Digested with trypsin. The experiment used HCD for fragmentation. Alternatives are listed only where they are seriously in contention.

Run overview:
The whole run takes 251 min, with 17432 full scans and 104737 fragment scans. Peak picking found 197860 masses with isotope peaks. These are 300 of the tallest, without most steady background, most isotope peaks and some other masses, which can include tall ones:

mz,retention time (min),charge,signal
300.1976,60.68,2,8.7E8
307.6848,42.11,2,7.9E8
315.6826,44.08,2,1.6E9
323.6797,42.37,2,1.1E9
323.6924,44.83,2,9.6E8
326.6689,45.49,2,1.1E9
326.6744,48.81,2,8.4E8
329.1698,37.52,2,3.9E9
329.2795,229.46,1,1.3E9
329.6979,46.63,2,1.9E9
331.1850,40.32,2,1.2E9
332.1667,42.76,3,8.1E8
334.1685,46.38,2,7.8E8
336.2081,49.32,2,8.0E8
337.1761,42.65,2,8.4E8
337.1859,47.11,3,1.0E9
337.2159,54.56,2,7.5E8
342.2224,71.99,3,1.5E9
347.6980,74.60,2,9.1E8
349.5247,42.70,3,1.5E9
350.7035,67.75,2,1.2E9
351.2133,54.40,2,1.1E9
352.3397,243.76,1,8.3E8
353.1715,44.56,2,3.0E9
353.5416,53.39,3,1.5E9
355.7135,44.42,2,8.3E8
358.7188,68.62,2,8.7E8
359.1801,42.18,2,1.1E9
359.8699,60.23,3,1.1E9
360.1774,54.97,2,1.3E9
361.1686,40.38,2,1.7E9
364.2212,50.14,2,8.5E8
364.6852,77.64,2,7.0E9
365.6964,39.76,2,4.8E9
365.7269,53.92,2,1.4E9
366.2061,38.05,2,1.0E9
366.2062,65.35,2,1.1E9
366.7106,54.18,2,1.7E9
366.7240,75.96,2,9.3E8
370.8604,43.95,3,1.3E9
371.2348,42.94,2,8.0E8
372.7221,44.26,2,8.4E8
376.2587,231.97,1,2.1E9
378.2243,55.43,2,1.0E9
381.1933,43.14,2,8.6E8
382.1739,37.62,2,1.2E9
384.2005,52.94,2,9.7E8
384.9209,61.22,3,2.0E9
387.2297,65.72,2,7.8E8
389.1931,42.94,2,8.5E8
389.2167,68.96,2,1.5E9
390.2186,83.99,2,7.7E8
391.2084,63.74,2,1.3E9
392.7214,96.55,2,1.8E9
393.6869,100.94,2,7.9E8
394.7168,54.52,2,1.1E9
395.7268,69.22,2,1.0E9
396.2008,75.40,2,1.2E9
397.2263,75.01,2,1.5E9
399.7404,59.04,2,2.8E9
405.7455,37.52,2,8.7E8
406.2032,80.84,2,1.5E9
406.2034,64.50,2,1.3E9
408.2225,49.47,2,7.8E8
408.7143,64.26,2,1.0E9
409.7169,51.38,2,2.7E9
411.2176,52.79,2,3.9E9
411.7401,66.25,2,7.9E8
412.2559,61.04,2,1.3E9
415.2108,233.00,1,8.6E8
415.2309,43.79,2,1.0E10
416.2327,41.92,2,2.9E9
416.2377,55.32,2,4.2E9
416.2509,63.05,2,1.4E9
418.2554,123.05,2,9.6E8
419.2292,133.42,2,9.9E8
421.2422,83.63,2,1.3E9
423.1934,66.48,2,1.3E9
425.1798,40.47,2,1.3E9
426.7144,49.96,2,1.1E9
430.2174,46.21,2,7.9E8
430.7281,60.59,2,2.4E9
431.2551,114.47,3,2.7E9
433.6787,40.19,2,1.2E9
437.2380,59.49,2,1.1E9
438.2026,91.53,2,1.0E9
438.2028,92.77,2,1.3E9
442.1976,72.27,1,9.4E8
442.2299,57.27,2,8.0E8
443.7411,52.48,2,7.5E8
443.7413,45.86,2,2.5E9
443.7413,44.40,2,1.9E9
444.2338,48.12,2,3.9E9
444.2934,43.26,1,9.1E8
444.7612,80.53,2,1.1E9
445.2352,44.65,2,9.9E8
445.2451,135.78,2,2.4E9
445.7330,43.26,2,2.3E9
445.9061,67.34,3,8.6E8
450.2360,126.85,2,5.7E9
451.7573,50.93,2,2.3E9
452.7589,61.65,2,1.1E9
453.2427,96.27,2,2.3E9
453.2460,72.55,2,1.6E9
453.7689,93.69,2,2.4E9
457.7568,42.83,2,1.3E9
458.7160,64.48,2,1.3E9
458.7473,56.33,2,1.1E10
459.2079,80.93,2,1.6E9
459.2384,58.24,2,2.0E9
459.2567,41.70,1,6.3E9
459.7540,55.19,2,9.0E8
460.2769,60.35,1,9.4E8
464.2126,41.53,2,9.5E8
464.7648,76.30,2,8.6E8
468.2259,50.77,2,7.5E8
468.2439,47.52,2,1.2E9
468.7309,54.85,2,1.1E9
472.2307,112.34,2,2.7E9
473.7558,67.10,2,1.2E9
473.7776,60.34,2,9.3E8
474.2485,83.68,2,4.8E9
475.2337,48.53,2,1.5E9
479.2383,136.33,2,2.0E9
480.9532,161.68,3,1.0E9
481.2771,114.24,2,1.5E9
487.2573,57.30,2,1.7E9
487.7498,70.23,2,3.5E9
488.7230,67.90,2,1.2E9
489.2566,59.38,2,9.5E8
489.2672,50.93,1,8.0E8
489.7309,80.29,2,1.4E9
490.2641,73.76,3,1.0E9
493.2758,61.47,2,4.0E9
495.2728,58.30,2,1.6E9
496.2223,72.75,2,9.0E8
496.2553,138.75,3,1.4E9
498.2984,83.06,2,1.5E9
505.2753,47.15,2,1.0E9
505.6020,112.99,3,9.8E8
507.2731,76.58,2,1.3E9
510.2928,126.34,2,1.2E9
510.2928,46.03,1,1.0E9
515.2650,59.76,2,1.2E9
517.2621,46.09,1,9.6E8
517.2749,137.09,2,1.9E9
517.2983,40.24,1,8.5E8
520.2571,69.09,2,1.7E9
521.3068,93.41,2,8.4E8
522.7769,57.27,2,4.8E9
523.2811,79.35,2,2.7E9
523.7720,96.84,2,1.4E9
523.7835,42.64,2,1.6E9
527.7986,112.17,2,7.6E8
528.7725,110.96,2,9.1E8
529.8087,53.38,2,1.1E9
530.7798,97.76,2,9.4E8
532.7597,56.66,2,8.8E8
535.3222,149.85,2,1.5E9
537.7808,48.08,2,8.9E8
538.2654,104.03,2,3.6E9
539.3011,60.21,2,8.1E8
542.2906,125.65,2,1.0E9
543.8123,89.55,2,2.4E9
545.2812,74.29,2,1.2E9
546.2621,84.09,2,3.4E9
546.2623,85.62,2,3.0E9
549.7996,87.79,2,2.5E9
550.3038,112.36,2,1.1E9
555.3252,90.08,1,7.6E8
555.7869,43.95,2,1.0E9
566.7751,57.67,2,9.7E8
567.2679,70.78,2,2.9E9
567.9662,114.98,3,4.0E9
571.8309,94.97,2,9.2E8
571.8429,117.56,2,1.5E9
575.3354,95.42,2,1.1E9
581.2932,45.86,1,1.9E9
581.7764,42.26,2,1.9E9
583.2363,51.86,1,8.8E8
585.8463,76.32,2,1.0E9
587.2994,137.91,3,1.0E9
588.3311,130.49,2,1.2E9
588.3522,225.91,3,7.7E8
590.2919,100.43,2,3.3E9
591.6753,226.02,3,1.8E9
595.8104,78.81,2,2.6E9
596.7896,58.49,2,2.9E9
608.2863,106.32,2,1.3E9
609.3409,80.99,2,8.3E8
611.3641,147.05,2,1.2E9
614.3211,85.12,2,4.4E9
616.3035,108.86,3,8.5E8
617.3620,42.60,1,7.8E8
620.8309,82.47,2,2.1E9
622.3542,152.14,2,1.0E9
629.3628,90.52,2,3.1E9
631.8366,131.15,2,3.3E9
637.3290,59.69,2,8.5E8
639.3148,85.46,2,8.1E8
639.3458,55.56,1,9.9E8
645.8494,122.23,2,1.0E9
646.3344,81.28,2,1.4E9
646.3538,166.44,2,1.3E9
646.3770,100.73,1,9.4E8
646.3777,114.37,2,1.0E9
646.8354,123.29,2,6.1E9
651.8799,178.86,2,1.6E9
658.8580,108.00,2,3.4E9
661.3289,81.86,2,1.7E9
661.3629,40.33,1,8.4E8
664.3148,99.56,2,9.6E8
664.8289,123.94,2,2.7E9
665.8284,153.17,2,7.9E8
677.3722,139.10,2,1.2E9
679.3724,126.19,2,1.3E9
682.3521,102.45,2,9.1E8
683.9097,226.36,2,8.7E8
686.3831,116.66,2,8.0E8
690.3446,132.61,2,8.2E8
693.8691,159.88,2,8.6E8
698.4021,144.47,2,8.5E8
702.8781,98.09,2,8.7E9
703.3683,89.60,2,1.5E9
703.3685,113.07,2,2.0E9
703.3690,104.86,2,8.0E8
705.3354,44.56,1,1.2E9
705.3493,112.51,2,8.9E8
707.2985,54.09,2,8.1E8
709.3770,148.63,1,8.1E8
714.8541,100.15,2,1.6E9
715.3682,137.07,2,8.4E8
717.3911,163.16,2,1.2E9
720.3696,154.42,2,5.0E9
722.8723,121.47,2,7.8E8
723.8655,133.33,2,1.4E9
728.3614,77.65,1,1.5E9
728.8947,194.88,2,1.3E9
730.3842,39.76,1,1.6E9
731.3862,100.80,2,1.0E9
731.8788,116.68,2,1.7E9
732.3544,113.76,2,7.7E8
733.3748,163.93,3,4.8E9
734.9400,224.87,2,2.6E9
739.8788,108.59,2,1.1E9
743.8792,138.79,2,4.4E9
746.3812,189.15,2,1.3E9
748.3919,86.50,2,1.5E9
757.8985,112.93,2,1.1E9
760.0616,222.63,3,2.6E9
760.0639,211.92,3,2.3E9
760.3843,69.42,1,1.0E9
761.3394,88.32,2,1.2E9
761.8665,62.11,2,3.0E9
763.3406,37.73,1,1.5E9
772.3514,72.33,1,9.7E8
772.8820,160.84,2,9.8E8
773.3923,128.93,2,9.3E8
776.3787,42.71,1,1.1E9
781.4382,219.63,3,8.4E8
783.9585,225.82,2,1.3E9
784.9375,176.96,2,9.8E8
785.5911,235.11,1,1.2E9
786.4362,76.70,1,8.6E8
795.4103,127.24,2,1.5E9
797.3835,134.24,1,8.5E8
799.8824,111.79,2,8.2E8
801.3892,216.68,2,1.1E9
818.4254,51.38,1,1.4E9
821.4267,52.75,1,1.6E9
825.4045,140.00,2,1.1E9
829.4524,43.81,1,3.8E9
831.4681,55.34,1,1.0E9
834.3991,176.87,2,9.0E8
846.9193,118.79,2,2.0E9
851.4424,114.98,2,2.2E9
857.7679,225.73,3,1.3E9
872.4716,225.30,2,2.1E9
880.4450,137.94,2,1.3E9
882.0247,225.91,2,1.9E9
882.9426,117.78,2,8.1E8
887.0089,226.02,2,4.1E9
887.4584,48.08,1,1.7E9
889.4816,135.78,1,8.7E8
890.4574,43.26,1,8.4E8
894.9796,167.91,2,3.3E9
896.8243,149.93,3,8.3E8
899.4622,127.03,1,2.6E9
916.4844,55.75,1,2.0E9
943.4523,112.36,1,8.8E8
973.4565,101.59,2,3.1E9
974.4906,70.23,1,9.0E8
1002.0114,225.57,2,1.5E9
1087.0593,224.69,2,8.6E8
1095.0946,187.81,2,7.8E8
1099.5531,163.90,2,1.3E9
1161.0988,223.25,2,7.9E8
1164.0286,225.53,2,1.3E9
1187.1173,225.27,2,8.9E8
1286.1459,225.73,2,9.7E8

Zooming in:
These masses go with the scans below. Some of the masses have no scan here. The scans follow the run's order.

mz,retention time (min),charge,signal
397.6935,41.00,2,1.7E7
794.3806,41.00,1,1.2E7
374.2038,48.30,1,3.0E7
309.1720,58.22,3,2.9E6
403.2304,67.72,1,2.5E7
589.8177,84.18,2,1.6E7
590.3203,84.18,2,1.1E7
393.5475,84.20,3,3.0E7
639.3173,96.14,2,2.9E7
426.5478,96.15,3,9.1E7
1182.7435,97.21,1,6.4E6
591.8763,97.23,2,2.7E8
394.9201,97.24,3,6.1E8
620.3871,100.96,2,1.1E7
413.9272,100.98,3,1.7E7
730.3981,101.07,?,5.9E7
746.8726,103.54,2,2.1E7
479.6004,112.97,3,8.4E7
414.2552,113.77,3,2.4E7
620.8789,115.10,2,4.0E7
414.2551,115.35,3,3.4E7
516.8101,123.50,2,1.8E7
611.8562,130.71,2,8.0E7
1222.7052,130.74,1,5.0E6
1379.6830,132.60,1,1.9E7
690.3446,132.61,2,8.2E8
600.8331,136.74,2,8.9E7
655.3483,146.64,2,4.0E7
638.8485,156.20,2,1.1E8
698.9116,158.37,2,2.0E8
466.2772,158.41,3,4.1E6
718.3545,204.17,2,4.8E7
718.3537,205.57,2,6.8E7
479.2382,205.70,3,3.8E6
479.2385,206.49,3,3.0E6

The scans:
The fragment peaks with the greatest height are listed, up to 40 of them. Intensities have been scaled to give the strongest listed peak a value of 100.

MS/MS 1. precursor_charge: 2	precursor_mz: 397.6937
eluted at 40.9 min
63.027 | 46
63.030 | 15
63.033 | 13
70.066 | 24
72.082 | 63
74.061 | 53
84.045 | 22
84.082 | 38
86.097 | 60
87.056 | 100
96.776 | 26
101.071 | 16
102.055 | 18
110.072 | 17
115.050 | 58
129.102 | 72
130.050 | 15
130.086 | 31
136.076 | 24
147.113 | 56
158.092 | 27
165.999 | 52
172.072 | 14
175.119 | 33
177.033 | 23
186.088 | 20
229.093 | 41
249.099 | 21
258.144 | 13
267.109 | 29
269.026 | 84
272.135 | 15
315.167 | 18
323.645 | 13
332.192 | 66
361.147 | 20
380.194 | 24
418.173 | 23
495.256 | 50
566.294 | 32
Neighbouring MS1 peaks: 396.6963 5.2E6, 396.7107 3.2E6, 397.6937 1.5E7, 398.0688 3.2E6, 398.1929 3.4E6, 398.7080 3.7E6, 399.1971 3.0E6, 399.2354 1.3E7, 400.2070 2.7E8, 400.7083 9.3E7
Annotation: 147.11 (y1+ +K), 332.19 (y3+ +GQ), 495.26 (y4+ +Y), 566.29 (y5+ +A), 115.05 (b2+ +GG), 229.09 (b3+ +N), 129.10 (y1-H2O+), 130.09 (y1-NH3+), 258.14 (y2-NH3+), 315.17 (y3-NH3+), 87.06 (a2+), 84.05 (Imm-Q-NH3), 84.08 (Imm-K-NH3), 101.07 (Imm-Q), 136.08 (Imm-Y)
Proposed peptides:
1) GGNAYGQK (99%)

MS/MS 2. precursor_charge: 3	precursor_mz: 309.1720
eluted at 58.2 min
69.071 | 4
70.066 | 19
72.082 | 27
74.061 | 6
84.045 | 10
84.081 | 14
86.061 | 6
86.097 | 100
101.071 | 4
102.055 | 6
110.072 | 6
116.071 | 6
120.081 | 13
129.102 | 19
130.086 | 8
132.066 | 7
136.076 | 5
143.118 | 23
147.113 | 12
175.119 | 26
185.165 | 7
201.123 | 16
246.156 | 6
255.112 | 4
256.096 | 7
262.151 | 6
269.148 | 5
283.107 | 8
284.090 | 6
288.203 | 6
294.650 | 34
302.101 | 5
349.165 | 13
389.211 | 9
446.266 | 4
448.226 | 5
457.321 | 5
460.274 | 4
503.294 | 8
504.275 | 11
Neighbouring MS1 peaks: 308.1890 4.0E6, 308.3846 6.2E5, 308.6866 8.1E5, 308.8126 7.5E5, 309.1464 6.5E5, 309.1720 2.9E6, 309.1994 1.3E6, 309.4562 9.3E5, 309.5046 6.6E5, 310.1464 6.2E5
Annotation: 175.12 (y1+ +R), 269.15 (y4++ +HQP), 389.21 (b4+), 143.12 (a2+), 70.07 (Imm-P), 84.05 (Imm-Q-NH3), 86.10 (Imm-L/I), 101.07 (Imm-Q), 110.07 (Imm-H), 120.08 (Imm-F)
Proposed peptides:
1) IGAFHQPR (35%)
2) VTGGSITYK (10%)
3) something unlisted (55%)

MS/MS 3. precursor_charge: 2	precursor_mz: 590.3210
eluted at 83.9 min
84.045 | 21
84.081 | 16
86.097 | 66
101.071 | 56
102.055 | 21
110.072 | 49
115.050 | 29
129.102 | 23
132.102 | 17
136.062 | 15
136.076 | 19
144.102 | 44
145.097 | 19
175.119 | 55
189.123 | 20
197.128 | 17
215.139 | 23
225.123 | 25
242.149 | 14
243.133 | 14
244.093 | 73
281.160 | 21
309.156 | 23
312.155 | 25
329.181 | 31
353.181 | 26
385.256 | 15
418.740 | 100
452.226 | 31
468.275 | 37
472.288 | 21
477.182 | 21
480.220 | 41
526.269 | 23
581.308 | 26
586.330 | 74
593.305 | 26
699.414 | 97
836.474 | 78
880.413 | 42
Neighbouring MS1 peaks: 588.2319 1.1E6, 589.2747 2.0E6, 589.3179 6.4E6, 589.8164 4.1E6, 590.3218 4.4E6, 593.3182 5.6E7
Annotation: 175.12 (y1+ +R), 385.26 (y3+ +PL), 472.29 (y4+ +S), 586.33 (y5+ +N), 699.41 (y6+ +L), 836.47 (y7+ +H), 418.74 (y7++), 468.28 (y8++ +V), 115.05 (b2+ +GG), 244.09 (b3+ +E), 480.22 (b5+ +VH), 593.31 (b6+ +L), 452.23 (a5+), 581.31 (p-NH3++), 84.05 (Imm-E-H2O), 86.10 (Imm-L/I), 102.06 (Imm-E), 110.07 (Imm-H)
Proposed peptides:
1) GGEVHLNSPLR isolated at M+1 (99%)

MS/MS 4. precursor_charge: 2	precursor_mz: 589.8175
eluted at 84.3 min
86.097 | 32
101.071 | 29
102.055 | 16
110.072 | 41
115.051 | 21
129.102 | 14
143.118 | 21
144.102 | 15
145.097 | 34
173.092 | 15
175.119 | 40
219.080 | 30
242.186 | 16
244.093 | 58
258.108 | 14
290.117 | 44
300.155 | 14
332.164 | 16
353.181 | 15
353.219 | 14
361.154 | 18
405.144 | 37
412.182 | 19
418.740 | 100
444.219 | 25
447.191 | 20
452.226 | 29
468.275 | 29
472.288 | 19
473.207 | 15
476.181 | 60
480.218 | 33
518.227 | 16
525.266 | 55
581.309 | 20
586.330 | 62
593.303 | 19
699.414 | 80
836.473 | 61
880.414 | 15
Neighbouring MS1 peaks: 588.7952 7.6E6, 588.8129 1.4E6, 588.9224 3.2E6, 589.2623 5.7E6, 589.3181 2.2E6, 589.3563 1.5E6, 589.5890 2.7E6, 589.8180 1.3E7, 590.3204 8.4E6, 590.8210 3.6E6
Annotation: 175.12 (y1+ +R), 472.29 (y4+ +SPL), 586.33 (y5+ +N), 699.41 (y6+ +L), 836.47 (y7+ +H), 418.74 (y7++), 468.28 (y8++ +V), 115.05 (b2+ +GG), 244.09 (b3+ +E), 480.22 (b5+ +VH), 593.30 (b6+ +L), 452.23 (a5+), 581.31 (p-NH3++), 86.10 (Imm-L/I), 102.06 (Imm-E), 110.07 (Imm-H)
Proposed peptides:
1) GGEVHLNSPLR (99%)

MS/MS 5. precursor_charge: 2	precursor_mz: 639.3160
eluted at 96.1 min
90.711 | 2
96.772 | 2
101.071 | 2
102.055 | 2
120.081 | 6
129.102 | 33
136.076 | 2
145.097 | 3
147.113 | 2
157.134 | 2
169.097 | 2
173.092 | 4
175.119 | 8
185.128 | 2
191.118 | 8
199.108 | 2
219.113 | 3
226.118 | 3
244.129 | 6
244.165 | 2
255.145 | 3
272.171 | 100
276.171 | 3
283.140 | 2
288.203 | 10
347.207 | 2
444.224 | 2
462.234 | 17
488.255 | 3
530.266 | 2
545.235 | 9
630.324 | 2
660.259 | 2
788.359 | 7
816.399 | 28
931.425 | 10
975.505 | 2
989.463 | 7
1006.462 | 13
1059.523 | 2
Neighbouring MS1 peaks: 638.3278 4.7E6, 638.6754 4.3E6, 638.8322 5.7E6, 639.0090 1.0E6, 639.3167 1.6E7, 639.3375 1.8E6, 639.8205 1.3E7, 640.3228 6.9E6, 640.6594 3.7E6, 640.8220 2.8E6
Annotation: 175.12 (y1+ +R), 272.17 (y2+ +P), 816.40 (y7+), 931.43 (y8+ +D), 1059.52 (y9+ +K), 530.27 (y9++), 219.11 (b2+ +AF), 347.21 (b3+ +K), 462.23 (b4+ +D), 630.32 (b6+ +PA), 1006.46 (b9+ +NFD), 255.15 (y2-NH3+), 444.22 (b4-H2O+), 191.12 (a2+), 169.10 (int(PA)), 244.13 (int(KD)), 276.17 (int(FK)), 283.14 (int(PAN)), 488.26 (int(FKDP)), 545.24 (int(PANFD)), 120.08 (Imm-F)
Proposed peptides:
1) AFKDPANFDPR (99%)

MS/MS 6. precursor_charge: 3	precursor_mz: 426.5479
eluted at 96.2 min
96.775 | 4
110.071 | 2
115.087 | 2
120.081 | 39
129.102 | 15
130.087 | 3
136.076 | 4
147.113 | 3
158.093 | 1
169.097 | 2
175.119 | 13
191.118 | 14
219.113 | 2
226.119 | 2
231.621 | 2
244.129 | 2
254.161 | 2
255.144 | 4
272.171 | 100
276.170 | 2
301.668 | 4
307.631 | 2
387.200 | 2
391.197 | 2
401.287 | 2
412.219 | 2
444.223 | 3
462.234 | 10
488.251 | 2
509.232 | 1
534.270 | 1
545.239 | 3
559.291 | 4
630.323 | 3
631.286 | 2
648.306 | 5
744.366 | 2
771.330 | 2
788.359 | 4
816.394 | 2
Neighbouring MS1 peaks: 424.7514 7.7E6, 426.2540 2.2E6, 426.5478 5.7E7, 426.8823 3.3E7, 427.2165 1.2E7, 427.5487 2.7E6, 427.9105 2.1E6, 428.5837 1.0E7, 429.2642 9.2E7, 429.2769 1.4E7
Same neutral mass as scan 5, in a different charge state and at about the same time. The peaks in common include that scan's b2+, b4+, b6+, y1+, y2+ and y7+.
Annotation: 175.12 (y1+ +R), 272.17 (y2+ +P), 387.20 (y3+ +D), 534.27 (y4+ +F), 648.31 (y5+ +N), 816.39 (y7+ +PA), 219.11 (b2+ +AF), 462.23 (b4+ +KD), 231.62 (b4++), 559.29 (b5+ +P), 630.32 (b6+ +A), 744.37 (b7+ +N), 158.09 (y1-NH3+), 254.16 (y2-H2O+), 255.14 (y2-NH3+), 631.29 (y5-NH3+), 444.22 (b4-H2O+), 191.12 (a2+), 169.10 (int(PA)), 244.13 (int(KD)), 276.17 (int(FK)), 391.20 (int(FKD)), 412.22 (int(KDPA)), 488.25 (int(FKDP)), 545.24 (int(PANFD)), 120.08 (Imm-F)
Proposed peptides:
1) AFKDPANFDPR (99%)

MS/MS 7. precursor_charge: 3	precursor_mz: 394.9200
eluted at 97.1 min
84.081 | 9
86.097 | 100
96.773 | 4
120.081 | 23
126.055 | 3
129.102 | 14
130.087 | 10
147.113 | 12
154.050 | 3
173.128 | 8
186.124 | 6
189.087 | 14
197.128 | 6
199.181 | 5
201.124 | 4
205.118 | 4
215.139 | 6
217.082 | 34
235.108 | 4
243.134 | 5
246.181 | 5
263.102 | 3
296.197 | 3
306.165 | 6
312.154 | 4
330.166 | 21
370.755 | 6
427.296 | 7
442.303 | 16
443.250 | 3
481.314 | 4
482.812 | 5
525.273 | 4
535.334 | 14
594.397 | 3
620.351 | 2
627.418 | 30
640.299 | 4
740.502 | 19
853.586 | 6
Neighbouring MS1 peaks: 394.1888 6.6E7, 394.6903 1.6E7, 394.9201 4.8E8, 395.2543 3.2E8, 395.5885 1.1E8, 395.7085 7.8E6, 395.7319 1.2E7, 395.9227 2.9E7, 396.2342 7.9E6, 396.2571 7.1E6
Annotation: 147.11 (y1+ +K), 246.18 (y2+ +V), 173.13 (y3++ +V), 442.30 (y4+ +P), 627.42 (y6+ +GK), 740.50 (y7+ +L), 370.76 (y7++), 853.59 (y8+ +L), 427.30 (y8++), 535.33 (y10++ +SE), 201.12 (b2+ +LS), 330.17 (b3+ +E), 443.25 (b4+ +L), 129.10 (y1-H2O+), 130.09 (y1-NH3+), 482.81 (y9-H2O++), 312.15 (b3-H2O+), 186.12 (int(GK)), 189.09 (int(SE-CO)), 197.13 (int(PV)), 215.14 (int(EL-CO)), 217.08 (int(SE)), 243.13 (int(EL)), 296.20 (int(PVV)), 84.08 (Imm-K-NH3), 86.10 (Imm-L/I)
Proposed peptides:
1) LSELLGKPVVK (99%)

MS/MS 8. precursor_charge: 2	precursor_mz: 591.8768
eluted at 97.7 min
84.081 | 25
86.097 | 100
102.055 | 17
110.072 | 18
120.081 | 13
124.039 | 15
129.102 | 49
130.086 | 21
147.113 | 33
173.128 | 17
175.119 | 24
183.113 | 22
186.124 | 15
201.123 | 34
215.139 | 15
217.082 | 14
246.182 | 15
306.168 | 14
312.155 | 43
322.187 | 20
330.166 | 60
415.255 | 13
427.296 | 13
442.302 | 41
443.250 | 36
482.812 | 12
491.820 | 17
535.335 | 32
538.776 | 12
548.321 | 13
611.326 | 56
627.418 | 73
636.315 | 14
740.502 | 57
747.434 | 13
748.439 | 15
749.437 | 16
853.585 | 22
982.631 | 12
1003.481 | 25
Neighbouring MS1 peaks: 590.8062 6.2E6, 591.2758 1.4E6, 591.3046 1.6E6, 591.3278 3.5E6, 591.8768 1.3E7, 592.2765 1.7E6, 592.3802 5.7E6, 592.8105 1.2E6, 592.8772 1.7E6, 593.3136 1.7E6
Same neutral mass as scan 7, at another charge. The peaks in common include scan 7's y1+, y2+, y4+, y6+, y7+, y8+, y8++ and y10++.
Annotation: 147.11 (y1+ +K), 246.18 (y2+ +V), 442.30 (y4+ +PV), 627.42 (y6+ +GK), 740.50 (y7+ +L), 853.59 (y8+ +L), 427.30 (y8++), 982.63 (y9+ +E), 491.82 (y9++), 535.34 (y10++ +S), 201.12 (b2+ +LS), 330.17 (b3+ +E), 443.25 (b4+ +L), 129.10 (y1-H2O+), 130.09 (y1-NH3+), 482.81 (y9-H2O++), 183.11 (b2-H2O+), 312.16 (b3-H2O+), 173.13 (a2+), 415.26 (a4+), 186.12 (int(GK)), 217.08 (int(SE)), 84.08 (Imm-K-NH3), 86.10 (Imm-L/I), 102.06 (Imm-E)
Proposed peptides:
1) LSELLGKPVVK (99%)

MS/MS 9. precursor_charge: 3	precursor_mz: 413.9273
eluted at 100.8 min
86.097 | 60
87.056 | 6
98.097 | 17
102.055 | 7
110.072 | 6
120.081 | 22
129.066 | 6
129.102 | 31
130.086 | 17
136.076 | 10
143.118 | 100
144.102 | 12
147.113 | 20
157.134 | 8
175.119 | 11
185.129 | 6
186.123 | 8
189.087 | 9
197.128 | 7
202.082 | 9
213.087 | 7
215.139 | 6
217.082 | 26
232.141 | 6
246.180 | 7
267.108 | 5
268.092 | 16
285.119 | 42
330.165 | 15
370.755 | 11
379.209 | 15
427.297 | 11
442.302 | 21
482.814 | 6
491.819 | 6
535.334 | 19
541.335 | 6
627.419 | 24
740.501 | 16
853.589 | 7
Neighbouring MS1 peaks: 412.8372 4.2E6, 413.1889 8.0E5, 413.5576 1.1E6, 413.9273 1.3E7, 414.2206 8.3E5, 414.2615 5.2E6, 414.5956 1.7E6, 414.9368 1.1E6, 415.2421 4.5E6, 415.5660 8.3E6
Relative to scan 8, this peptide measures about 57.02 Da heavier. The peaks in common include scan 8's y2+, y4+, y6+, y7+, y8+, y8++, y9++ and y10++.
Annotation: 147.11 (y1+ +K), 246.18 (y2+ +V), 442.30 (y4+ +PV), 627.42 (y6+ +GK), 740.50 (y7+ +L), 370.76 (y7++), 853.59 (y8+ +L), 427.30 (y8++), 491.82 (y9++ +E), 535.33 (y10++ +S), 129.10 (y1-H2O+), 130.09 (y1-NH3+), 482.81 (y9-H2O++), 143.12 (a1+), 186.12 (int(GK)), 189.09 (int(SE-CO)), 197.13 (int(PV)), 217.08 (int(SE)), 330.17 (int(SEL)), 86.10 (Imm-L/I), 102.06 (Imm-E)
Proposed peptides:
1) (cam)-LSELLGKPVVK (85%)
2) something unlisted (15%)

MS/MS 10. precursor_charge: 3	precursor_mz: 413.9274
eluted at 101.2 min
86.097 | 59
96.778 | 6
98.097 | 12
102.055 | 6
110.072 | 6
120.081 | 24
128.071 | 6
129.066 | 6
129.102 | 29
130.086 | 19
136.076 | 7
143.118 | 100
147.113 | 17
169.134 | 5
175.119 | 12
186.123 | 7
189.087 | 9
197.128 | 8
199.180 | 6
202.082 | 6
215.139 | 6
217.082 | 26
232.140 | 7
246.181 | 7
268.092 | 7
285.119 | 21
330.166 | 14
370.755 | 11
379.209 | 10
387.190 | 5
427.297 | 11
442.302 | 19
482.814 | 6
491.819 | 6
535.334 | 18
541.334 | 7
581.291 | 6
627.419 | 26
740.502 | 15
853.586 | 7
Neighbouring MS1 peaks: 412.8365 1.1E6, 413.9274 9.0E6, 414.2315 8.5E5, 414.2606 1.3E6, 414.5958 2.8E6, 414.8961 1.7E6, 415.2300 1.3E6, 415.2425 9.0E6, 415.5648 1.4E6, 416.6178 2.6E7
Same precursor as scan 9 and at about the same time. The peaks in common include scan 9's y4+, y6+, y7+, y7++, y8+, y8++, y9++ and y10++.
Annotation: 147.11 (y1+ +K), 246.18 (y2+ +V), 442.30 (y4+ +PV), 627.42 (y6+ +GK), 740.50 (y7+ +L), 370.76 (y7++), 853.59 (y8+ +L), 427.30 (y8++), 491.82 (y9++ +E), 535.33 (y10++ +S), 387.19 (b3+ +(cam)-LSE), 129.10 (y1-H2O+), 130.09 (y1-NH3+), 482.81 (y9-H2O++), 143.12 (a1+), 169.13 (int(PV-CO)), 186.12 (int(GK)), 189.09 (int(SE-CO)), 197.13 (int(PV)), 217.08 (int(SE)), 330.17 (int(SEL)), 86.10 (Imm-L/I), 102.06 (Imm-E)
Proposed peptides:
1) (cam)-LSELLGKPVVK (85%)
2) something unlisted (15%)

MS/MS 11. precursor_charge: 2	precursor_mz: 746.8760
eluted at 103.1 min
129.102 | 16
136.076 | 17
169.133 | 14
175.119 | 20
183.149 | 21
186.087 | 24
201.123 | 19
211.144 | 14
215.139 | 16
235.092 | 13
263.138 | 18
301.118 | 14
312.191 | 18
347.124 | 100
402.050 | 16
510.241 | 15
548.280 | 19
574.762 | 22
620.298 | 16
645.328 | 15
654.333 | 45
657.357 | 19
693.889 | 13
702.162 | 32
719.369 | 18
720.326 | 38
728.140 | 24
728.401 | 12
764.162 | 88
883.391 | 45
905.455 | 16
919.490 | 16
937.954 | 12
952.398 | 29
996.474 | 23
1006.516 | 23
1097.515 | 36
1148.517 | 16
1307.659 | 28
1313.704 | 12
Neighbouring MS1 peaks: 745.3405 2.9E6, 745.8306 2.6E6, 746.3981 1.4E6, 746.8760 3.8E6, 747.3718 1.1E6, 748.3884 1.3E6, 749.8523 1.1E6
Annotation: 175.12 (y1+ +R), 548.28 (y5+), 720.33 (y7+ +GD), 883.39 (y8+ +Y), 996.47 (y9+ +L), 1097.52 (y10+ +T), 1307.66 (y12+ +PL), 654.33 (y12++), 186.09 (b2+ +GQ), 645.33 (y12-H2O++), 312.19 (int(PLT)), 136.08 (Imm-Y)
Proposed peptides:
1) GQPLTLYGDGSQTR (99%)

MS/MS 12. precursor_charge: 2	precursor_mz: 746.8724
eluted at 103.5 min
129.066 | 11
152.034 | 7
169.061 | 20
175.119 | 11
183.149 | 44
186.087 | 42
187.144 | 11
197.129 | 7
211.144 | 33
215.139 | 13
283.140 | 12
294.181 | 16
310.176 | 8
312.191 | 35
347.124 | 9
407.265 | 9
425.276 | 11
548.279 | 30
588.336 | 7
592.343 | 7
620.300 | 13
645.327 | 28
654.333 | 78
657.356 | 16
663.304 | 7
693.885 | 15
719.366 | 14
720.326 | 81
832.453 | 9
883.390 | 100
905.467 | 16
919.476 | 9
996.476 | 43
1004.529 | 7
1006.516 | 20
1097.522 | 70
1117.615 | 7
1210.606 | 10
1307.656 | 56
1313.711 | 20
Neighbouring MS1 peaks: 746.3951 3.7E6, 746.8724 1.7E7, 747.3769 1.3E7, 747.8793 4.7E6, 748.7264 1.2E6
The same precursor as scan 11 and at about the same time. The peaks in common include scan 11's y1+, y5+, y7+, y8+, y9+, y10+, y12+ and y12++.
Annotation: 175.12 (y1+ +R), 548.28 (y5+), 663.30 (y6+ +D), 720.33 (y7+ +G), 883.39 (y8+ +Y), 996.48 (y9+ +L), 1097.52 (y10+ +T), 1210.61 (y11+ +L), 1307.66 (y12+ +P), 654.33 (y12++), 186.09 (b2+ +GQ), 283.14 (b3+ +P), 645.33 (y12-H2O++), 169.06 (b2-NH3+), 592.34 (b6-H2O+), 183.15 (int(PL-CO)), 187.14 (int(LT-CO)), 197.13 (int(LT-H2O)), 211.14 (int(PL)), 215.14 (int(LT)), 294.18 (int(PLT-H2O)), 312.19 (int(PLT)), 425.28 (int(PLTL)), 588.34 (int(PLTLY))
Proposed peptides:
1) GQPLTLYGDGSQTR (99%)

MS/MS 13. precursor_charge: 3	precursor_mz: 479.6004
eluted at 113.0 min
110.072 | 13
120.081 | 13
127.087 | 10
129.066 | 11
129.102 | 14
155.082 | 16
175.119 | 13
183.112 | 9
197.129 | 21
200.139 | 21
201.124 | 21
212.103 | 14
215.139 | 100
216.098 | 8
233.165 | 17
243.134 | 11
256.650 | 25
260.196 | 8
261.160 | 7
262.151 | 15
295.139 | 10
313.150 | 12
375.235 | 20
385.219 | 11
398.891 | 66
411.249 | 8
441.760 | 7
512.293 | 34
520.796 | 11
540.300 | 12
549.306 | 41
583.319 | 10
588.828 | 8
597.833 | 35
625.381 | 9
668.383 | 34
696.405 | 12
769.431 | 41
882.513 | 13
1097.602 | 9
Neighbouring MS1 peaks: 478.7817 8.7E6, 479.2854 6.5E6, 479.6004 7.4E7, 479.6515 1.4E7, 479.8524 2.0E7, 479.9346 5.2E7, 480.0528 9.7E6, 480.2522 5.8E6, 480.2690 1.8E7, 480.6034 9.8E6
Annotation: no ion series assigned
Proposed peptides: unassigned

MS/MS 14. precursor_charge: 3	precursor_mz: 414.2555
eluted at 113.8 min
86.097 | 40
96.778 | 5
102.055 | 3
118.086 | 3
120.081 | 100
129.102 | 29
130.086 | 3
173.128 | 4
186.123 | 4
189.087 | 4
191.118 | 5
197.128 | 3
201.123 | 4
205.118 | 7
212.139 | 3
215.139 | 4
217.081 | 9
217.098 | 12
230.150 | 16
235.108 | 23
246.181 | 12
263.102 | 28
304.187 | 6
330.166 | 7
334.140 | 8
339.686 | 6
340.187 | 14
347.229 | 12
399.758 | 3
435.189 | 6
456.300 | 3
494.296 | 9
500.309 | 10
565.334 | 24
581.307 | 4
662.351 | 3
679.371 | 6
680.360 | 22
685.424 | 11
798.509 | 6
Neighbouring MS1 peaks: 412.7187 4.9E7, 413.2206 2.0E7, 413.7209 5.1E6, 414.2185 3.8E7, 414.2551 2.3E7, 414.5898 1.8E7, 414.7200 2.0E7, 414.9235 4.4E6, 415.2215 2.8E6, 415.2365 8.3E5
Annotation: no ion series assigned
Proposed peptides: none found

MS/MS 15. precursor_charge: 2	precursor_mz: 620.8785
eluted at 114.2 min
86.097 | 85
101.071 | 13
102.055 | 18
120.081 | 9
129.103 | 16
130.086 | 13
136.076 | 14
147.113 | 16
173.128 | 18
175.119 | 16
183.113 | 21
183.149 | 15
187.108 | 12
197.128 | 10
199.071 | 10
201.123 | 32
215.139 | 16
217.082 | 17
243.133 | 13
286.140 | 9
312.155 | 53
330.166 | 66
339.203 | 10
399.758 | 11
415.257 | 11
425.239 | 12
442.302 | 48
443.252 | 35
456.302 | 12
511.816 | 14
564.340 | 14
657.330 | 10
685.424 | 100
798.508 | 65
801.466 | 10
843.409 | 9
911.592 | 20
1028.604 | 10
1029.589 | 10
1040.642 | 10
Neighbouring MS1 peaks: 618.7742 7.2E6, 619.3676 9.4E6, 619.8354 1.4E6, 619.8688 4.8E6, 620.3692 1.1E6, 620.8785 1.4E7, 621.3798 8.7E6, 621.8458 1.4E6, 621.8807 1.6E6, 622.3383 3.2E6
Against scan 8, this peptide measures about 58.00 Da heavier. The peaks in common include that scan's b2+, b3+, b4+, y1+ and y4+. Shifted by that mass, divided by the ion's charge: scan 8's y6+ to 685.42, y7+ to 798.51, y8+ to 911.59, y8++ to 456.30, y9+ to 1040.64.
Annotation: 147.11 (y1+ +K), 442.30 (y4+ +PVV), 685.42 (y6+ +GK(cm)), 798.51 (y7+ +L), 399.76 (y7++), 911.59 (y8+ +L), 456.30 (y8++), 1040.64 (y9+ +E), 564.34 (y10++ +S), 201.12 (b2+ +LS), 330.17 (b3+ +E), 443.25 (b4+ +L), 129.10 (y1-H2O+), 130.09 (y1-NH3+), 511.82 (y9-H2O++), 183.11 (b2-H2O+), 312.16 (b3-H2O+), 425.24 (b4-H2O+), 173.13 (a2+), 415.26 (a4+), 197.13 (int(PV)), 199.07 (int(SE-H2O)), 215.14 (int(EL-CO)), 217.08 (int(SE)), 243.13 (int(EL)), 86.10 (Imm-L/I), 102.06 (Imm-E)
Proposed peptides:
1) LSELLGK(cm)PVVK (75%)
2) something unlisted (25%)

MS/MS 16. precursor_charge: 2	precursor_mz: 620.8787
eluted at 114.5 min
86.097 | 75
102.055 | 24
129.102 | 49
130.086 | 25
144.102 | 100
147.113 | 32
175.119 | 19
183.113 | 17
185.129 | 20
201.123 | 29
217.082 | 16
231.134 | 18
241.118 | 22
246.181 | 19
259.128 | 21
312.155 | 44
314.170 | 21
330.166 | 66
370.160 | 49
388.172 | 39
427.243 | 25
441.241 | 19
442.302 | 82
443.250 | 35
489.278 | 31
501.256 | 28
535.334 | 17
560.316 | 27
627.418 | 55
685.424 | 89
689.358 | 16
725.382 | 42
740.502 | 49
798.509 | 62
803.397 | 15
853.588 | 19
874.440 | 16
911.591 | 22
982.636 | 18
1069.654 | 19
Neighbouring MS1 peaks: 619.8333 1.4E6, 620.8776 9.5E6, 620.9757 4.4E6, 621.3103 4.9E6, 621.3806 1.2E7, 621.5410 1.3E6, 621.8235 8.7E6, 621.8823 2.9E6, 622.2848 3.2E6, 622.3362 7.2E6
Annotation: no ion series assigned
Proposed peptides: not identified

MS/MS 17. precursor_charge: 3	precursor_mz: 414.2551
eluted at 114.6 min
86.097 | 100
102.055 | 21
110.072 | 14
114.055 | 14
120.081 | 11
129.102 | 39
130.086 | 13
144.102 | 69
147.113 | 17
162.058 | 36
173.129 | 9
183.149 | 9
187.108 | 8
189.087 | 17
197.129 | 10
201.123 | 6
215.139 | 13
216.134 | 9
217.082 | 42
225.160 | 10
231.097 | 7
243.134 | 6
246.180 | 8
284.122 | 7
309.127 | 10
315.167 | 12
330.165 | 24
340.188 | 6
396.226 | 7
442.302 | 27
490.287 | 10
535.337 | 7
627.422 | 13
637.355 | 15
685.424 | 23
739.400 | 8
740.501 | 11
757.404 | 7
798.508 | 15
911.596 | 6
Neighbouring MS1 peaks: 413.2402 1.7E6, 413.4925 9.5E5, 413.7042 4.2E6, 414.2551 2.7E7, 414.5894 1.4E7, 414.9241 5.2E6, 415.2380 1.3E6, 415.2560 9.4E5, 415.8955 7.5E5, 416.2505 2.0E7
Against scan 8, the neutral mass is about 58.00 Da heavier. The peaks in common include that scan's b2+, b3+, y1+, y2+ and y4+. Shifted by that mass: scan 8's y6+ to 685.42, y7+ to 798.51, y8+ to 911.60.
Annotation: 147.11 (y1+ +K), 246.18 (y2+ +V), 173.13 (y3++ +V), 442.30 (y4+ +P), 685.42 (y6+ +GK(cm)), 798.51 (y7+ +L), 911.60 (y8+ +L), 201.12 (b2+ +LS), 330.17 (b3+ +E), 129.10 (y1-H2O+), 130.09 (y1-NH3+), 86.10 (Imm-L/I), 102.06 (Imm-E)
Proposed peptides:
1) LSELLGK(cm)PVVK (70%)
2) something unlisted (30%)

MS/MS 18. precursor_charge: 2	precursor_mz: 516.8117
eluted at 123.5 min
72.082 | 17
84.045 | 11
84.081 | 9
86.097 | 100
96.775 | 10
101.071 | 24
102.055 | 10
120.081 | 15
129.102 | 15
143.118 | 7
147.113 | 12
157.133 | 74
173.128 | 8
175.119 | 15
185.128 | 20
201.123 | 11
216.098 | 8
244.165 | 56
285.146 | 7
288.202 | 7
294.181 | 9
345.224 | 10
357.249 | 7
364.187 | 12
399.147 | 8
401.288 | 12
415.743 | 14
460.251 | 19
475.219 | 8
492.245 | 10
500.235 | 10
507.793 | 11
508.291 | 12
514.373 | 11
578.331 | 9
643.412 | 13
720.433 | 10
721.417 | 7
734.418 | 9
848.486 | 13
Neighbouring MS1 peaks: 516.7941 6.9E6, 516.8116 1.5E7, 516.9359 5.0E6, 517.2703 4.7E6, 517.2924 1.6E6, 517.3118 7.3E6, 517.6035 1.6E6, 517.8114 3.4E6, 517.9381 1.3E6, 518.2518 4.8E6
Annotation: 147.11 (y1+ +K), 244.17 (y2+ +P), 357.25 (y3+ +I), 720.43 (y6+ +SYL), 848.49 (y7+ +Q), 185.13 (b2+ +AI), 129.10 (y1-H2O+), 415.74 (y7-H2O++), 157.13 (a2+), 508.29 (p-NH3++), 216.10 (int(QS)), 364.19 (int(SYL)), 492.25 (int(IQSY)), 84.05 (Imm-Q-NH3), 84.08 (Imm-K-NH3), 86.10 (Imm-L/I), 101.07 (Imm-Q)
Proposed peptides:
1) AIQSYLIPK (90%)

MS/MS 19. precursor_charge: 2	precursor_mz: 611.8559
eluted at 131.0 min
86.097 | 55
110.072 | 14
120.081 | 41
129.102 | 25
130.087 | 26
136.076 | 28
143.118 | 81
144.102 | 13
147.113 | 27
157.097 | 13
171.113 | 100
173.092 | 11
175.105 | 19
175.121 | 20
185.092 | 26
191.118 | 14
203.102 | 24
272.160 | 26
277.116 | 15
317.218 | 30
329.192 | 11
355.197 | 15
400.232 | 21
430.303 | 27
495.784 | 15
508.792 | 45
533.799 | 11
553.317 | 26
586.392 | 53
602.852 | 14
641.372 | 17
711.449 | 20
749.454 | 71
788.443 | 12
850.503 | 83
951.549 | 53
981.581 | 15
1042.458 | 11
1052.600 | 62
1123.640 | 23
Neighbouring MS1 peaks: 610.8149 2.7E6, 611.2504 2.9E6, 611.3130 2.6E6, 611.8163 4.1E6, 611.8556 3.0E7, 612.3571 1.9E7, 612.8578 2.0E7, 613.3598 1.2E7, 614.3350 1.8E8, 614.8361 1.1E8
Annotation: 147.11 (y1+ +K), 317.22 (y3+ +GI), 430.30 (y4+ +L), 586.39 (y6+ +GV), 749.45 (y7+ +Y), 850.50 (y8+ +T), 951.55 (y9+ +T), 272.16 (b3+ +LAS), 129.10 (y1-H2O+), 130.09 (y1-NH3+), 355.20 (b4-H2O+), 602.85 (p-H2O++), 143.12 (int(LG-CO)), 157.10 (int(GV)), 171.11 (int(LG)), 175.11 (int(TT-CO)), 185.09 (int(TT-H2O)), 203.10 (int(TT)), 86.10 (Imm-L/I), 136.08 (Imm-Y)
Proposed peptides:
1) LASTTYGVLGIK (99%)

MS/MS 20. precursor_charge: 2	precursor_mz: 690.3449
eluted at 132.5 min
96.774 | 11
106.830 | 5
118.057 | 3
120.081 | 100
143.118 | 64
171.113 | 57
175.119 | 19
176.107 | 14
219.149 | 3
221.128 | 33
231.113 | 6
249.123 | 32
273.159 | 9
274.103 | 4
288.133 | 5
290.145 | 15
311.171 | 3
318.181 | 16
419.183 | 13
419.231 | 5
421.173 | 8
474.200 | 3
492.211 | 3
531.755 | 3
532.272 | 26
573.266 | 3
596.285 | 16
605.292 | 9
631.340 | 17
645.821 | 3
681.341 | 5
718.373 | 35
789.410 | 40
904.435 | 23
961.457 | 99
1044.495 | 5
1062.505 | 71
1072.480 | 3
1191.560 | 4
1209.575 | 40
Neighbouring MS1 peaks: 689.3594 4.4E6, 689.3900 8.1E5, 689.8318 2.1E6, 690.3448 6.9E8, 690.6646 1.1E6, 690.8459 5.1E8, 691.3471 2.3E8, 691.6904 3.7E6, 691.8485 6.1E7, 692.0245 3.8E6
Annotation: 175.12 (y1+ +R), 290.15 (y2+ +D), 532.27 (y4+ +LE), 631.34 (y5+ +V), 718.37 (y6+ +S), 789.41 (y7+ +A), 904.44 (y8+ +D), 961.46 (y9+ +G), 1062.51 (y10+ +T), 531.76 (y10++), 1209.58 (y11+ +F), 605.29 (y11++), 171.11 (b2+ +AV), 318.18 (b3+ +F), 419.23 (b4+ +T), 1044.50 (y10-H2O+), 1191.56 (y11-H2O+), 596.29 (y11-H2O++), 645.82 (y12-H2O++), 573.27 (b6-H2O+), 143.12 (a2+), 681.34 (p-H2O++), 221.13 (int(FT-CO)), 231.11 (int(FT-H2O)), 249.12 (int(FT)), 274.10 (int(TGD)), 421.17 (int(FTGD)), 120.08 (Imm-F)
Proposed peptides:
1) AVFTGDASVLEDR (99%)

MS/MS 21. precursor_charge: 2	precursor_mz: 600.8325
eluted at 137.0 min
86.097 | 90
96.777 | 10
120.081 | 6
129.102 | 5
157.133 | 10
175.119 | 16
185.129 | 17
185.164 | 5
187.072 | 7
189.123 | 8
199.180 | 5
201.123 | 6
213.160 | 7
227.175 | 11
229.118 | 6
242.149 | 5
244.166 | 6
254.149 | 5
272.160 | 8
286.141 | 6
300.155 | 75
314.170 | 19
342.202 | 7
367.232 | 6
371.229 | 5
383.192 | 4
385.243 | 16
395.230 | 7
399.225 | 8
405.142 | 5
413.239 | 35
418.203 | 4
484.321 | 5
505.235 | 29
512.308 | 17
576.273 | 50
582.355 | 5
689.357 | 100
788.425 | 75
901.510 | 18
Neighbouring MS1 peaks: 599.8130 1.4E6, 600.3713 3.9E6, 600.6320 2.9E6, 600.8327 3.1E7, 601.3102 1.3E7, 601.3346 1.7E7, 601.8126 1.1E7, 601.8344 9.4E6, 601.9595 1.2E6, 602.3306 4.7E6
Annotation: 175.12 (y1+ +R), 418.20 (y3+ +QD), 505.24 (y4+ +S), 576.27 (y5+ +A), 689.36 (y6+ +I), 788.43 (y7+ +V), 901.51 (y8+ +L), 187.07 (b2+ +AD), 300.16 (b3+ +L), 413.24 (b4+ +L), 512.31 (b5+ +V), 395.23 (b4-H2O+), 272.16 (a3+), 385.24 (a4+), 157.13 (int(IA-CO)), 185.13 (int(IA)), 185.16 (int(LV-CO)), 199.18 (int(LL-CO)), 201.12 (int(DL-CO)), 213.16 (int(LV)), 227.18 (int(LL)), 229.12 (int(DL)), 342.20 (int(DLL)), 371.23 (int(VIAS)), 86.10 (Imm-L/I)
Proposed peptides:
1) ADLLVIASQDR (99%)

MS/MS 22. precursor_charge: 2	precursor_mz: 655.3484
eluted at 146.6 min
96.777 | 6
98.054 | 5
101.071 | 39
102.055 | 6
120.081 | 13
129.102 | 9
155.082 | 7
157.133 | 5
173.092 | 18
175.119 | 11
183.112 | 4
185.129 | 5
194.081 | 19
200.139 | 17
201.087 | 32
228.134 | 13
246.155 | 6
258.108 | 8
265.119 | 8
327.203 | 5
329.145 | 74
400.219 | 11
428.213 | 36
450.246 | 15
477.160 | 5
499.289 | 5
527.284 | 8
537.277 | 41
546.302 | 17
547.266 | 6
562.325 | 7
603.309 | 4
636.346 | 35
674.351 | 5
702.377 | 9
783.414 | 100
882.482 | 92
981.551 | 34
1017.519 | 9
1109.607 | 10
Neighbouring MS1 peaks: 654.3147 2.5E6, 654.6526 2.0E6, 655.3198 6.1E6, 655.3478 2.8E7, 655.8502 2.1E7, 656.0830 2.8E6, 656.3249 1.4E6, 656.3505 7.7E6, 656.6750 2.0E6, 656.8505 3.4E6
Annotation: 175.12 (y1+ +R), 450.25 (y4+ +GAF), 537.28 (y5+ +S), 636.35 (y6+ +V), 783.41 (y7+ +F), 882.48 (y8+ +V), 1109.61 (y10+ +NL), 201.09 (b2+ +AE), 428.21 (b4+ +NL), 527.28 (b5+ +V), 674.35 (b6+ +F), 546.30 (y10-H2O++), 173.09 (a2+), 400.22 (a4+), 499.29 (a5+), 200.14 (int(NL-CO)), 228.13 (int(NL)), 327.20 (int(NLV)), 102.06 (Imm-E), 120.08 (Imm-F)
Proposed peptides:
1) AENLVFVSGAFR (99%)

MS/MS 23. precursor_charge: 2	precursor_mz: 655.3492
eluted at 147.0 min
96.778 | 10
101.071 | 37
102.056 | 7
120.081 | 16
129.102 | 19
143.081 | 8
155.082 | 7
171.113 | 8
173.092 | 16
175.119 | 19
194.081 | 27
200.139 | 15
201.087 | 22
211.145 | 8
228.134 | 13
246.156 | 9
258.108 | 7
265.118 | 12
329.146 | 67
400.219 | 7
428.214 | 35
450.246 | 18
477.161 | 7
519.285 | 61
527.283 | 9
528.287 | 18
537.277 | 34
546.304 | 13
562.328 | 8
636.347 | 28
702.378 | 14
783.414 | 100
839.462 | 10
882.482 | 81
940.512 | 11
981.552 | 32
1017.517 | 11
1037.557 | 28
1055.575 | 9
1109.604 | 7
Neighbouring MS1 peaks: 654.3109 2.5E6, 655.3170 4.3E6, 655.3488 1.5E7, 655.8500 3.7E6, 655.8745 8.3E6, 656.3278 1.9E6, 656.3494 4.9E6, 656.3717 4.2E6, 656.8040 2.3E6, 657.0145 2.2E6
The same precursor as scan 22 and at about the same time. Shared peaks include scan 22's b5+, y1+, y4+, y5+, y6+, y7+, y8+ and y10+.
Annotation: 175.12 (y1+ +R), 450.25 (y4+ +GAF), 537.28 (y5+ +S), 636.35 (y6+ +V), 783.41 (y7+ +F), 882.48 (y8+ +V), 1109.60 (y10+ +NL), 201.09 (b2+ +AE), 428.21 (b4+ +NL), 527.28 (b5+ +V), 546.30 (y10-H2O++), 173.09 (a2+), 400.22 (a4+), 200.14 (int(NL-CO)), 228.13 (int(NL)), 102.06 (Imm-E), 120.08 (Imm-F)
Proposed peptides:
1) AENLVFVSGAFR (99%)

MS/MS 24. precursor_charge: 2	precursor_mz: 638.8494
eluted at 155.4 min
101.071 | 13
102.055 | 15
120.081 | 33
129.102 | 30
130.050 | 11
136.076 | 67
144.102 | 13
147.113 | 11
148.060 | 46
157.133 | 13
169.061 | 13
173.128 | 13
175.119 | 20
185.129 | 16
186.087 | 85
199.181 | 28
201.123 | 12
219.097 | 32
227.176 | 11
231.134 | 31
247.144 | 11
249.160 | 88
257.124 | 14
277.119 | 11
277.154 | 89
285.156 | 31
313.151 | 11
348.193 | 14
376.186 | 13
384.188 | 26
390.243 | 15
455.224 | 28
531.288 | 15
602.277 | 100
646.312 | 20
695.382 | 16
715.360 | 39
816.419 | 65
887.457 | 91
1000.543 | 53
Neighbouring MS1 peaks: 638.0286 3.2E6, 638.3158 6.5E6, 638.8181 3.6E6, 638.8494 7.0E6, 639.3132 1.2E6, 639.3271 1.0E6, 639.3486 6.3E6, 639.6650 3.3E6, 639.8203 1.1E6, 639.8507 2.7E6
Annotation: 175.12 (y1+ +R), 531.29 (y4+ +EIN), 646.31 (y5+ +D), 816.42 (y7+ +GI), 887.46 (y8+ +A), 1000.54 (y9+ +I), 277.15 (b2+ +YL), 390.24 (b3+ +I), 249.16 (a2+), 157.13 (int(IA-CO)), 185.13 (int(IA)), 199.18 (int(LI-CO)), 227.18 (int(LI)), 102.06 (Imm-E), 136.08 (Imm-Y)
Proposed peptides:
1) YLIAGIDEINR (90%)
2) YLIAGLDEINR (10%)

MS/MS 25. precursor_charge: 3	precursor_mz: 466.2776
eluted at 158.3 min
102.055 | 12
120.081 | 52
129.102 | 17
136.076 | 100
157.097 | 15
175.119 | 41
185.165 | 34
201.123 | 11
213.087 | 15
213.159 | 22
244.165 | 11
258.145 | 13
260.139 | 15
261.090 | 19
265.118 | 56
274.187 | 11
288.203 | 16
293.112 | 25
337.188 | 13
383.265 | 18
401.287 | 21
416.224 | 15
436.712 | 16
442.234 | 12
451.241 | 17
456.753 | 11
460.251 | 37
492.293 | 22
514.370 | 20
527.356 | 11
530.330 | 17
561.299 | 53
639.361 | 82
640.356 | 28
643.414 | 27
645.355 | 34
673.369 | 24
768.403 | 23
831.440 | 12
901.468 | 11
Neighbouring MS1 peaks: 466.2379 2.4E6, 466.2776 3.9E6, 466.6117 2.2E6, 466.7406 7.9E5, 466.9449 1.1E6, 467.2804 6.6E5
Annotation: 175.12 (y1+ +R), 460.25 (y4+ +GVE), 561.30 (y5+ +T), 901.47 (y9+), 451.24 (y9++), 213.16 (b2+ +LV), 383.27 (b4+ +IG), 442.23 (y4-H2O+), 185.17 (a2+), 258.15 (int(GVT)), 102.06 (Imm-E)
Proposed peptides:
1) LVIGIPSGVTGVER (90%)

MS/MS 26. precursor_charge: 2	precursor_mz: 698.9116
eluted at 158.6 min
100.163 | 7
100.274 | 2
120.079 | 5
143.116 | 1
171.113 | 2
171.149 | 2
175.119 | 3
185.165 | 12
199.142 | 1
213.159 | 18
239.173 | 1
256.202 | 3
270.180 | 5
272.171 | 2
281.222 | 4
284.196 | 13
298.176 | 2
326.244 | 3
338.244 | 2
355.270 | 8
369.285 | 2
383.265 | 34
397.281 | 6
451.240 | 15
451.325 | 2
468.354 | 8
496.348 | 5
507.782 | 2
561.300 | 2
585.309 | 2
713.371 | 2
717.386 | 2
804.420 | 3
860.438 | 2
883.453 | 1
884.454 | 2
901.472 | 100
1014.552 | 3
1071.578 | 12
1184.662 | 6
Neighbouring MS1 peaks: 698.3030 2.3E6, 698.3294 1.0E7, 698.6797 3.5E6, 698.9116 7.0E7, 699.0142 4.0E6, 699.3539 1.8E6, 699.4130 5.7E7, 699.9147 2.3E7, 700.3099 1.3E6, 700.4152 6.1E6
The same neutral mass as scan 25, in a different charge state and at about the same time. Shared peaks include that scan's b2+, b4+, y1+, y5+, y9+ and y9++.
Annotation: 175.12 (y1+ +R), 561.30 (y5+), 717.39 (y7+ +GV), 804.42 (y8+ +S), 901.47 (y9+ +P), 451.24 (y9++), 1014.55 (y10+ +I), 507.78 (y10++), 1071.58 (y11+ +G), 1184.66 (y12+ +I), 213.16 (b2+ +LV), 326.24 (b3+ +I), 383.27 (b4+ +G), 496.35 (b5+ +I), 884.45 (y9-NH3+), 185.17 (a2+), 355.27 (a4+), 468.35 (a5+), 143.12 (int(IG-CO)), 171.11 (int(IG)), 270.18 (int(VIG)), 284.20 (int(IGI)), 298.18 (int(IPS))
Proposed peptides:
1) LVIGIPSGVTGVER (99%)

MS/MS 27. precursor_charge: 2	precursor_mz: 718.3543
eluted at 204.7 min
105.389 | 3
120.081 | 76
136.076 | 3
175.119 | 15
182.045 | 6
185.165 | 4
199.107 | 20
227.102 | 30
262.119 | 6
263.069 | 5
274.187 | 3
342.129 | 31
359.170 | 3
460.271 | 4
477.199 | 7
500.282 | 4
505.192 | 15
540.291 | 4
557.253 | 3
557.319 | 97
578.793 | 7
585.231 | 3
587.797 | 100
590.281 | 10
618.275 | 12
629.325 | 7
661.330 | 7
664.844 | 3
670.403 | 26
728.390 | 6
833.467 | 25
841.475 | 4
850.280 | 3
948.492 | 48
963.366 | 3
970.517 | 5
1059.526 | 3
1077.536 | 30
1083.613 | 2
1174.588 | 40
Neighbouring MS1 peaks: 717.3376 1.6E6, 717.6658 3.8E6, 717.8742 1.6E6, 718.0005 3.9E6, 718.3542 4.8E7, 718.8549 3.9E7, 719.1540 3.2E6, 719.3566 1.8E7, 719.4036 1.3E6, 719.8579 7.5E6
Annotation: 175.12 (y1+ +R), 274.19 (y2+ +V), 460.27 (y3+ +W), 557.32 (y4+ +P), 670.40 (y5+ +L), 833.47 (y6+ +Y), 948.49 (y7+ +D), 1077.54 (y8+ +E), 1174.59 (y9+ +P), 587.80 (y9++), 661.33 (y10++ +F), 262.12 (b3+ +GGF), 359.17 (b4+ +P), 540.29 (y4-NH3+), 1059.53 (y8-H2O+), 578.79 (y9-H2O++), 585.23 (b6-H2O+), 199.11 (int(PE-CO)), 227.10 (int(PE)), 342.13 (int(PED)), 505.19 (int(PEDY)), 618.28 (int(PEDYL)), 120.08 (Imm-F), 136.08 (Imm-Y)
Proposed peptides:
1) GGFPEDYLPWVR (99%)

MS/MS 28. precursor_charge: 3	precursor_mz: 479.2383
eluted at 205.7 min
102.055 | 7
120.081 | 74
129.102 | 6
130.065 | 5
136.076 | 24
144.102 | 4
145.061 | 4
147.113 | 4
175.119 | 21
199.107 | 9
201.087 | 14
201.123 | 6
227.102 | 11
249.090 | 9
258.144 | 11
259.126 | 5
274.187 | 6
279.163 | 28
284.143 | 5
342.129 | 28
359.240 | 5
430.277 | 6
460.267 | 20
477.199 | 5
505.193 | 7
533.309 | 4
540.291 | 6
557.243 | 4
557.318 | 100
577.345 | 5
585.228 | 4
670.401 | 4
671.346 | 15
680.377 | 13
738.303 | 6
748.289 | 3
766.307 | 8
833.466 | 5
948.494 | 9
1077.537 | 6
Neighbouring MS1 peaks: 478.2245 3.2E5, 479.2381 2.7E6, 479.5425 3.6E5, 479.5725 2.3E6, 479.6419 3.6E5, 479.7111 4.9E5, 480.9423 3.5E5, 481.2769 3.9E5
Same neutral mass as scan 27, at another charge. Shared peaks include scan 27's y1+, y2+, y3+, y4+, y5+, y6+, y7+ and y8+.
Annotation: 175.12 (y1+ +R), 274.19 (y2+ +V), 460.27 (y3+ +W), 557.32 (y4+ +P), 279.16 (y4++), 670.40 (y5+ +L), 833.47 (y6+ +Y), 948.49 (y7+ +D), 1077.54 (y8+ +E), 766.31 (b7+), 540.29 (y4-NH3+), 585.23 (b6-H2O+), 748.29 (b7-H2O+), 738.30 (a7+), 199.11 (int(PE-CO)), 227.10 (int(PE)), 284.14 (int(PW)), 342.13 (int(PED)), 505.19 (int(PEDY)), 102.06 (Imm-E), 120.08 (Imm-F), 136.08 (Imm-Y)
Proposed peptides:
1) GGFPEDYLPWVR (99%)

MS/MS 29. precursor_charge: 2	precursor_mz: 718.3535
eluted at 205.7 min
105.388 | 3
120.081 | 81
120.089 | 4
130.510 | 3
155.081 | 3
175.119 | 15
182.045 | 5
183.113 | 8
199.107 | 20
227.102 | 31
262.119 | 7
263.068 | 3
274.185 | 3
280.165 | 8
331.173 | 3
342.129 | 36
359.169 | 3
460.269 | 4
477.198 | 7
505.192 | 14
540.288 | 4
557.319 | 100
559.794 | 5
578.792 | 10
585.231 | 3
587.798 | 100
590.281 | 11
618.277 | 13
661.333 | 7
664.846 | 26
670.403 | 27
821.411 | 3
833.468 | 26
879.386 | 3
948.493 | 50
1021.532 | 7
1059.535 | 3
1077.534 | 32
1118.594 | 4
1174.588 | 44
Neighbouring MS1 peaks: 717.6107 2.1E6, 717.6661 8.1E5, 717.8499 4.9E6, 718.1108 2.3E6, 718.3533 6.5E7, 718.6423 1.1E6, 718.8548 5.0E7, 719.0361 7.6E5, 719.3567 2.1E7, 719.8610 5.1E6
The same neutral mass as scan 28, in a different charge state and at about the same time. The peaks in common include scan 28's y1+, y2+, y3+, y4+, y5+, y6+, y7+ and y8+.
Annotation: 175.12 (y1+ +R), 274.19 (y2+ +V), 460.27 (y3+ +W), 557.32 (y4+ +P), 670.40 (y5+ +L), 833.47 (y6+ +Y), 948.49 (y7+ +D), 1077.53 (y8+ +E), 1174.59 (y9+ +P), 587.80 (y9++), 661.33 (y10++ +F), 262.12 (b3+ +GGF), 359.17 (b4+ +P), 879.39 (b8+), 540.29 (y4-NH3+), 1059.54 (y8-H2O+), 578.79 (y9-H2O++), 585.23 (b6-H2O+), 331.17 (a4+), 199.11 (int(PE-CO)), 227.10 (int(PE)), 342.13 (int(PED)), 505.19 (int(PEDY)), 618.28 (int(PEDYL)), 120.08 (Imm-F)
Proposed peptides:
1) GGFPEDYLPWVR (99%)

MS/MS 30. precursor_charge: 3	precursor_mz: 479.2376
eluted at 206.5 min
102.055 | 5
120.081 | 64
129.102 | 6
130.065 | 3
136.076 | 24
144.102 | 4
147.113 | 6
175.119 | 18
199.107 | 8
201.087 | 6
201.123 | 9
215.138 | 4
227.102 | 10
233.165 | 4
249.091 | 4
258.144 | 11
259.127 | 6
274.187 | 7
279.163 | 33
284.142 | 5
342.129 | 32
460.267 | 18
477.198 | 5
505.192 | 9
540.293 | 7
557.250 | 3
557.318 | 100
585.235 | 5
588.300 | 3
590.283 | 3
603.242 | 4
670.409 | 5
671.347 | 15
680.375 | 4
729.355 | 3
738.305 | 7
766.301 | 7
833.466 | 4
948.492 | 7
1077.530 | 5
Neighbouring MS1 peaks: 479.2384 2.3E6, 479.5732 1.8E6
Same neutral mass as scan 29, at another charge. Shared peaks include that scan's y1+, y2+, y3+, y4+, y5+, y6+, y7+ and y8+.
Annotation: 175.12 (y1+ +R), 274.19 (y2+ +V), 460.27 (y3+ +W), 557.32 (y4+ +P), 279.16 (y4++), 670.41 (y5+ +L), 833.47 (y6+ +Y), 948.49 (y7+ +D), 1077.53 (y8+ +E), 603.24 (b6+), 766.30 (b7+ +Y), 540.29 (y4-NH3+), 585.24 (b6-H2O+), 738.31 (a7+), 199.11 (int(PE-CO)), 227.10 (int(PE)), 284.14 (int(PW)), 342.13 (int(PED)), 505.19 (int(PEDY)), 102.06 (Imm-E), 120.08 (Imm-F), 136.08 (Imm-Y)
Proposed peptides:
1) GGFPEDYLPWVR (99%)

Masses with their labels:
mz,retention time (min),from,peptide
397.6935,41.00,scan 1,GGNAYGQK
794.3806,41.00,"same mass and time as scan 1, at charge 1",GGNAYGQK
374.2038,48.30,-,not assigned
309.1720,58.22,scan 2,IGAFHQPR (only a guess)
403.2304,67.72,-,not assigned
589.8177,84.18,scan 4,GGEVHLNSPLR
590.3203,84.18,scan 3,GGEVHLNSPLR isolated at M+1
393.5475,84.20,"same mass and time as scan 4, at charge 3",GGEVHLNSPLR
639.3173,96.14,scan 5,AFKDPANFDPR
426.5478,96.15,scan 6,AFKDPANFDPR
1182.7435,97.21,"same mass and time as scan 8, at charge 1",LSELLGKPVVK
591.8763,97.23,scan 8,LSELLGKPVVK
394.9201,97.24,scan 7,LSELLGKPVVK
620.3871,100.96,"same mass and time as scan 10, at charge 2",(cam)-LSELLGKPVVK
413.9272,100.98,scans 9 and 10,(cam)-LSELLGKPVVK
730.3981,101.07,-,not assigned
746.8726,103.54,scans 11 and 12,GQPLTLYGDGSQTR
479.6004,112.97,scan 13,not assigned
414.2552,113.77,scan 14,not assigned
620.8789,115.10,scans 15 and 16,LSELLGK(cm)PVVK (uncertain)
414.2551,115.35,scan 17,LSELLGK(cm)PVVK (uncertain)
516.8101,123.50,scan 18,AIQSYLIPK
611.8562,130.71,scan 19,LASTTYGVLGIK
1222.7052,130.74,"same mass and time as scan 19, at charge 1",LASTTYGVLGIK
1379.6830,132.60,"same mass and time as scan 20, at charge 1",AVFTGDASVLEDR
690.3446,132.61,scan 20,AVFTGDASVLEDR
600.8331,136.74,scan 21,ADLLVIASQDR
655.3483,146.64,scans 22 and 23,AENLVFVSGAFR
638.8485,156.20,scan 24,YLIAGIDEINR
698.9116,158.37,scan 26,LVIGIPSGVTGVER
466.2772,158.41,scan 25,LVIGIPSGVTGVER
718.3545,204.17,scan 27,GGFPEDYLPWVR
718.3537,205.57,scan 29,GGFPEDYLPWVR
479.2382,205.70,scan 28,GGFPEDYLPWVR
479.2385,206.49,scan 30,GGFPEDYLPWVR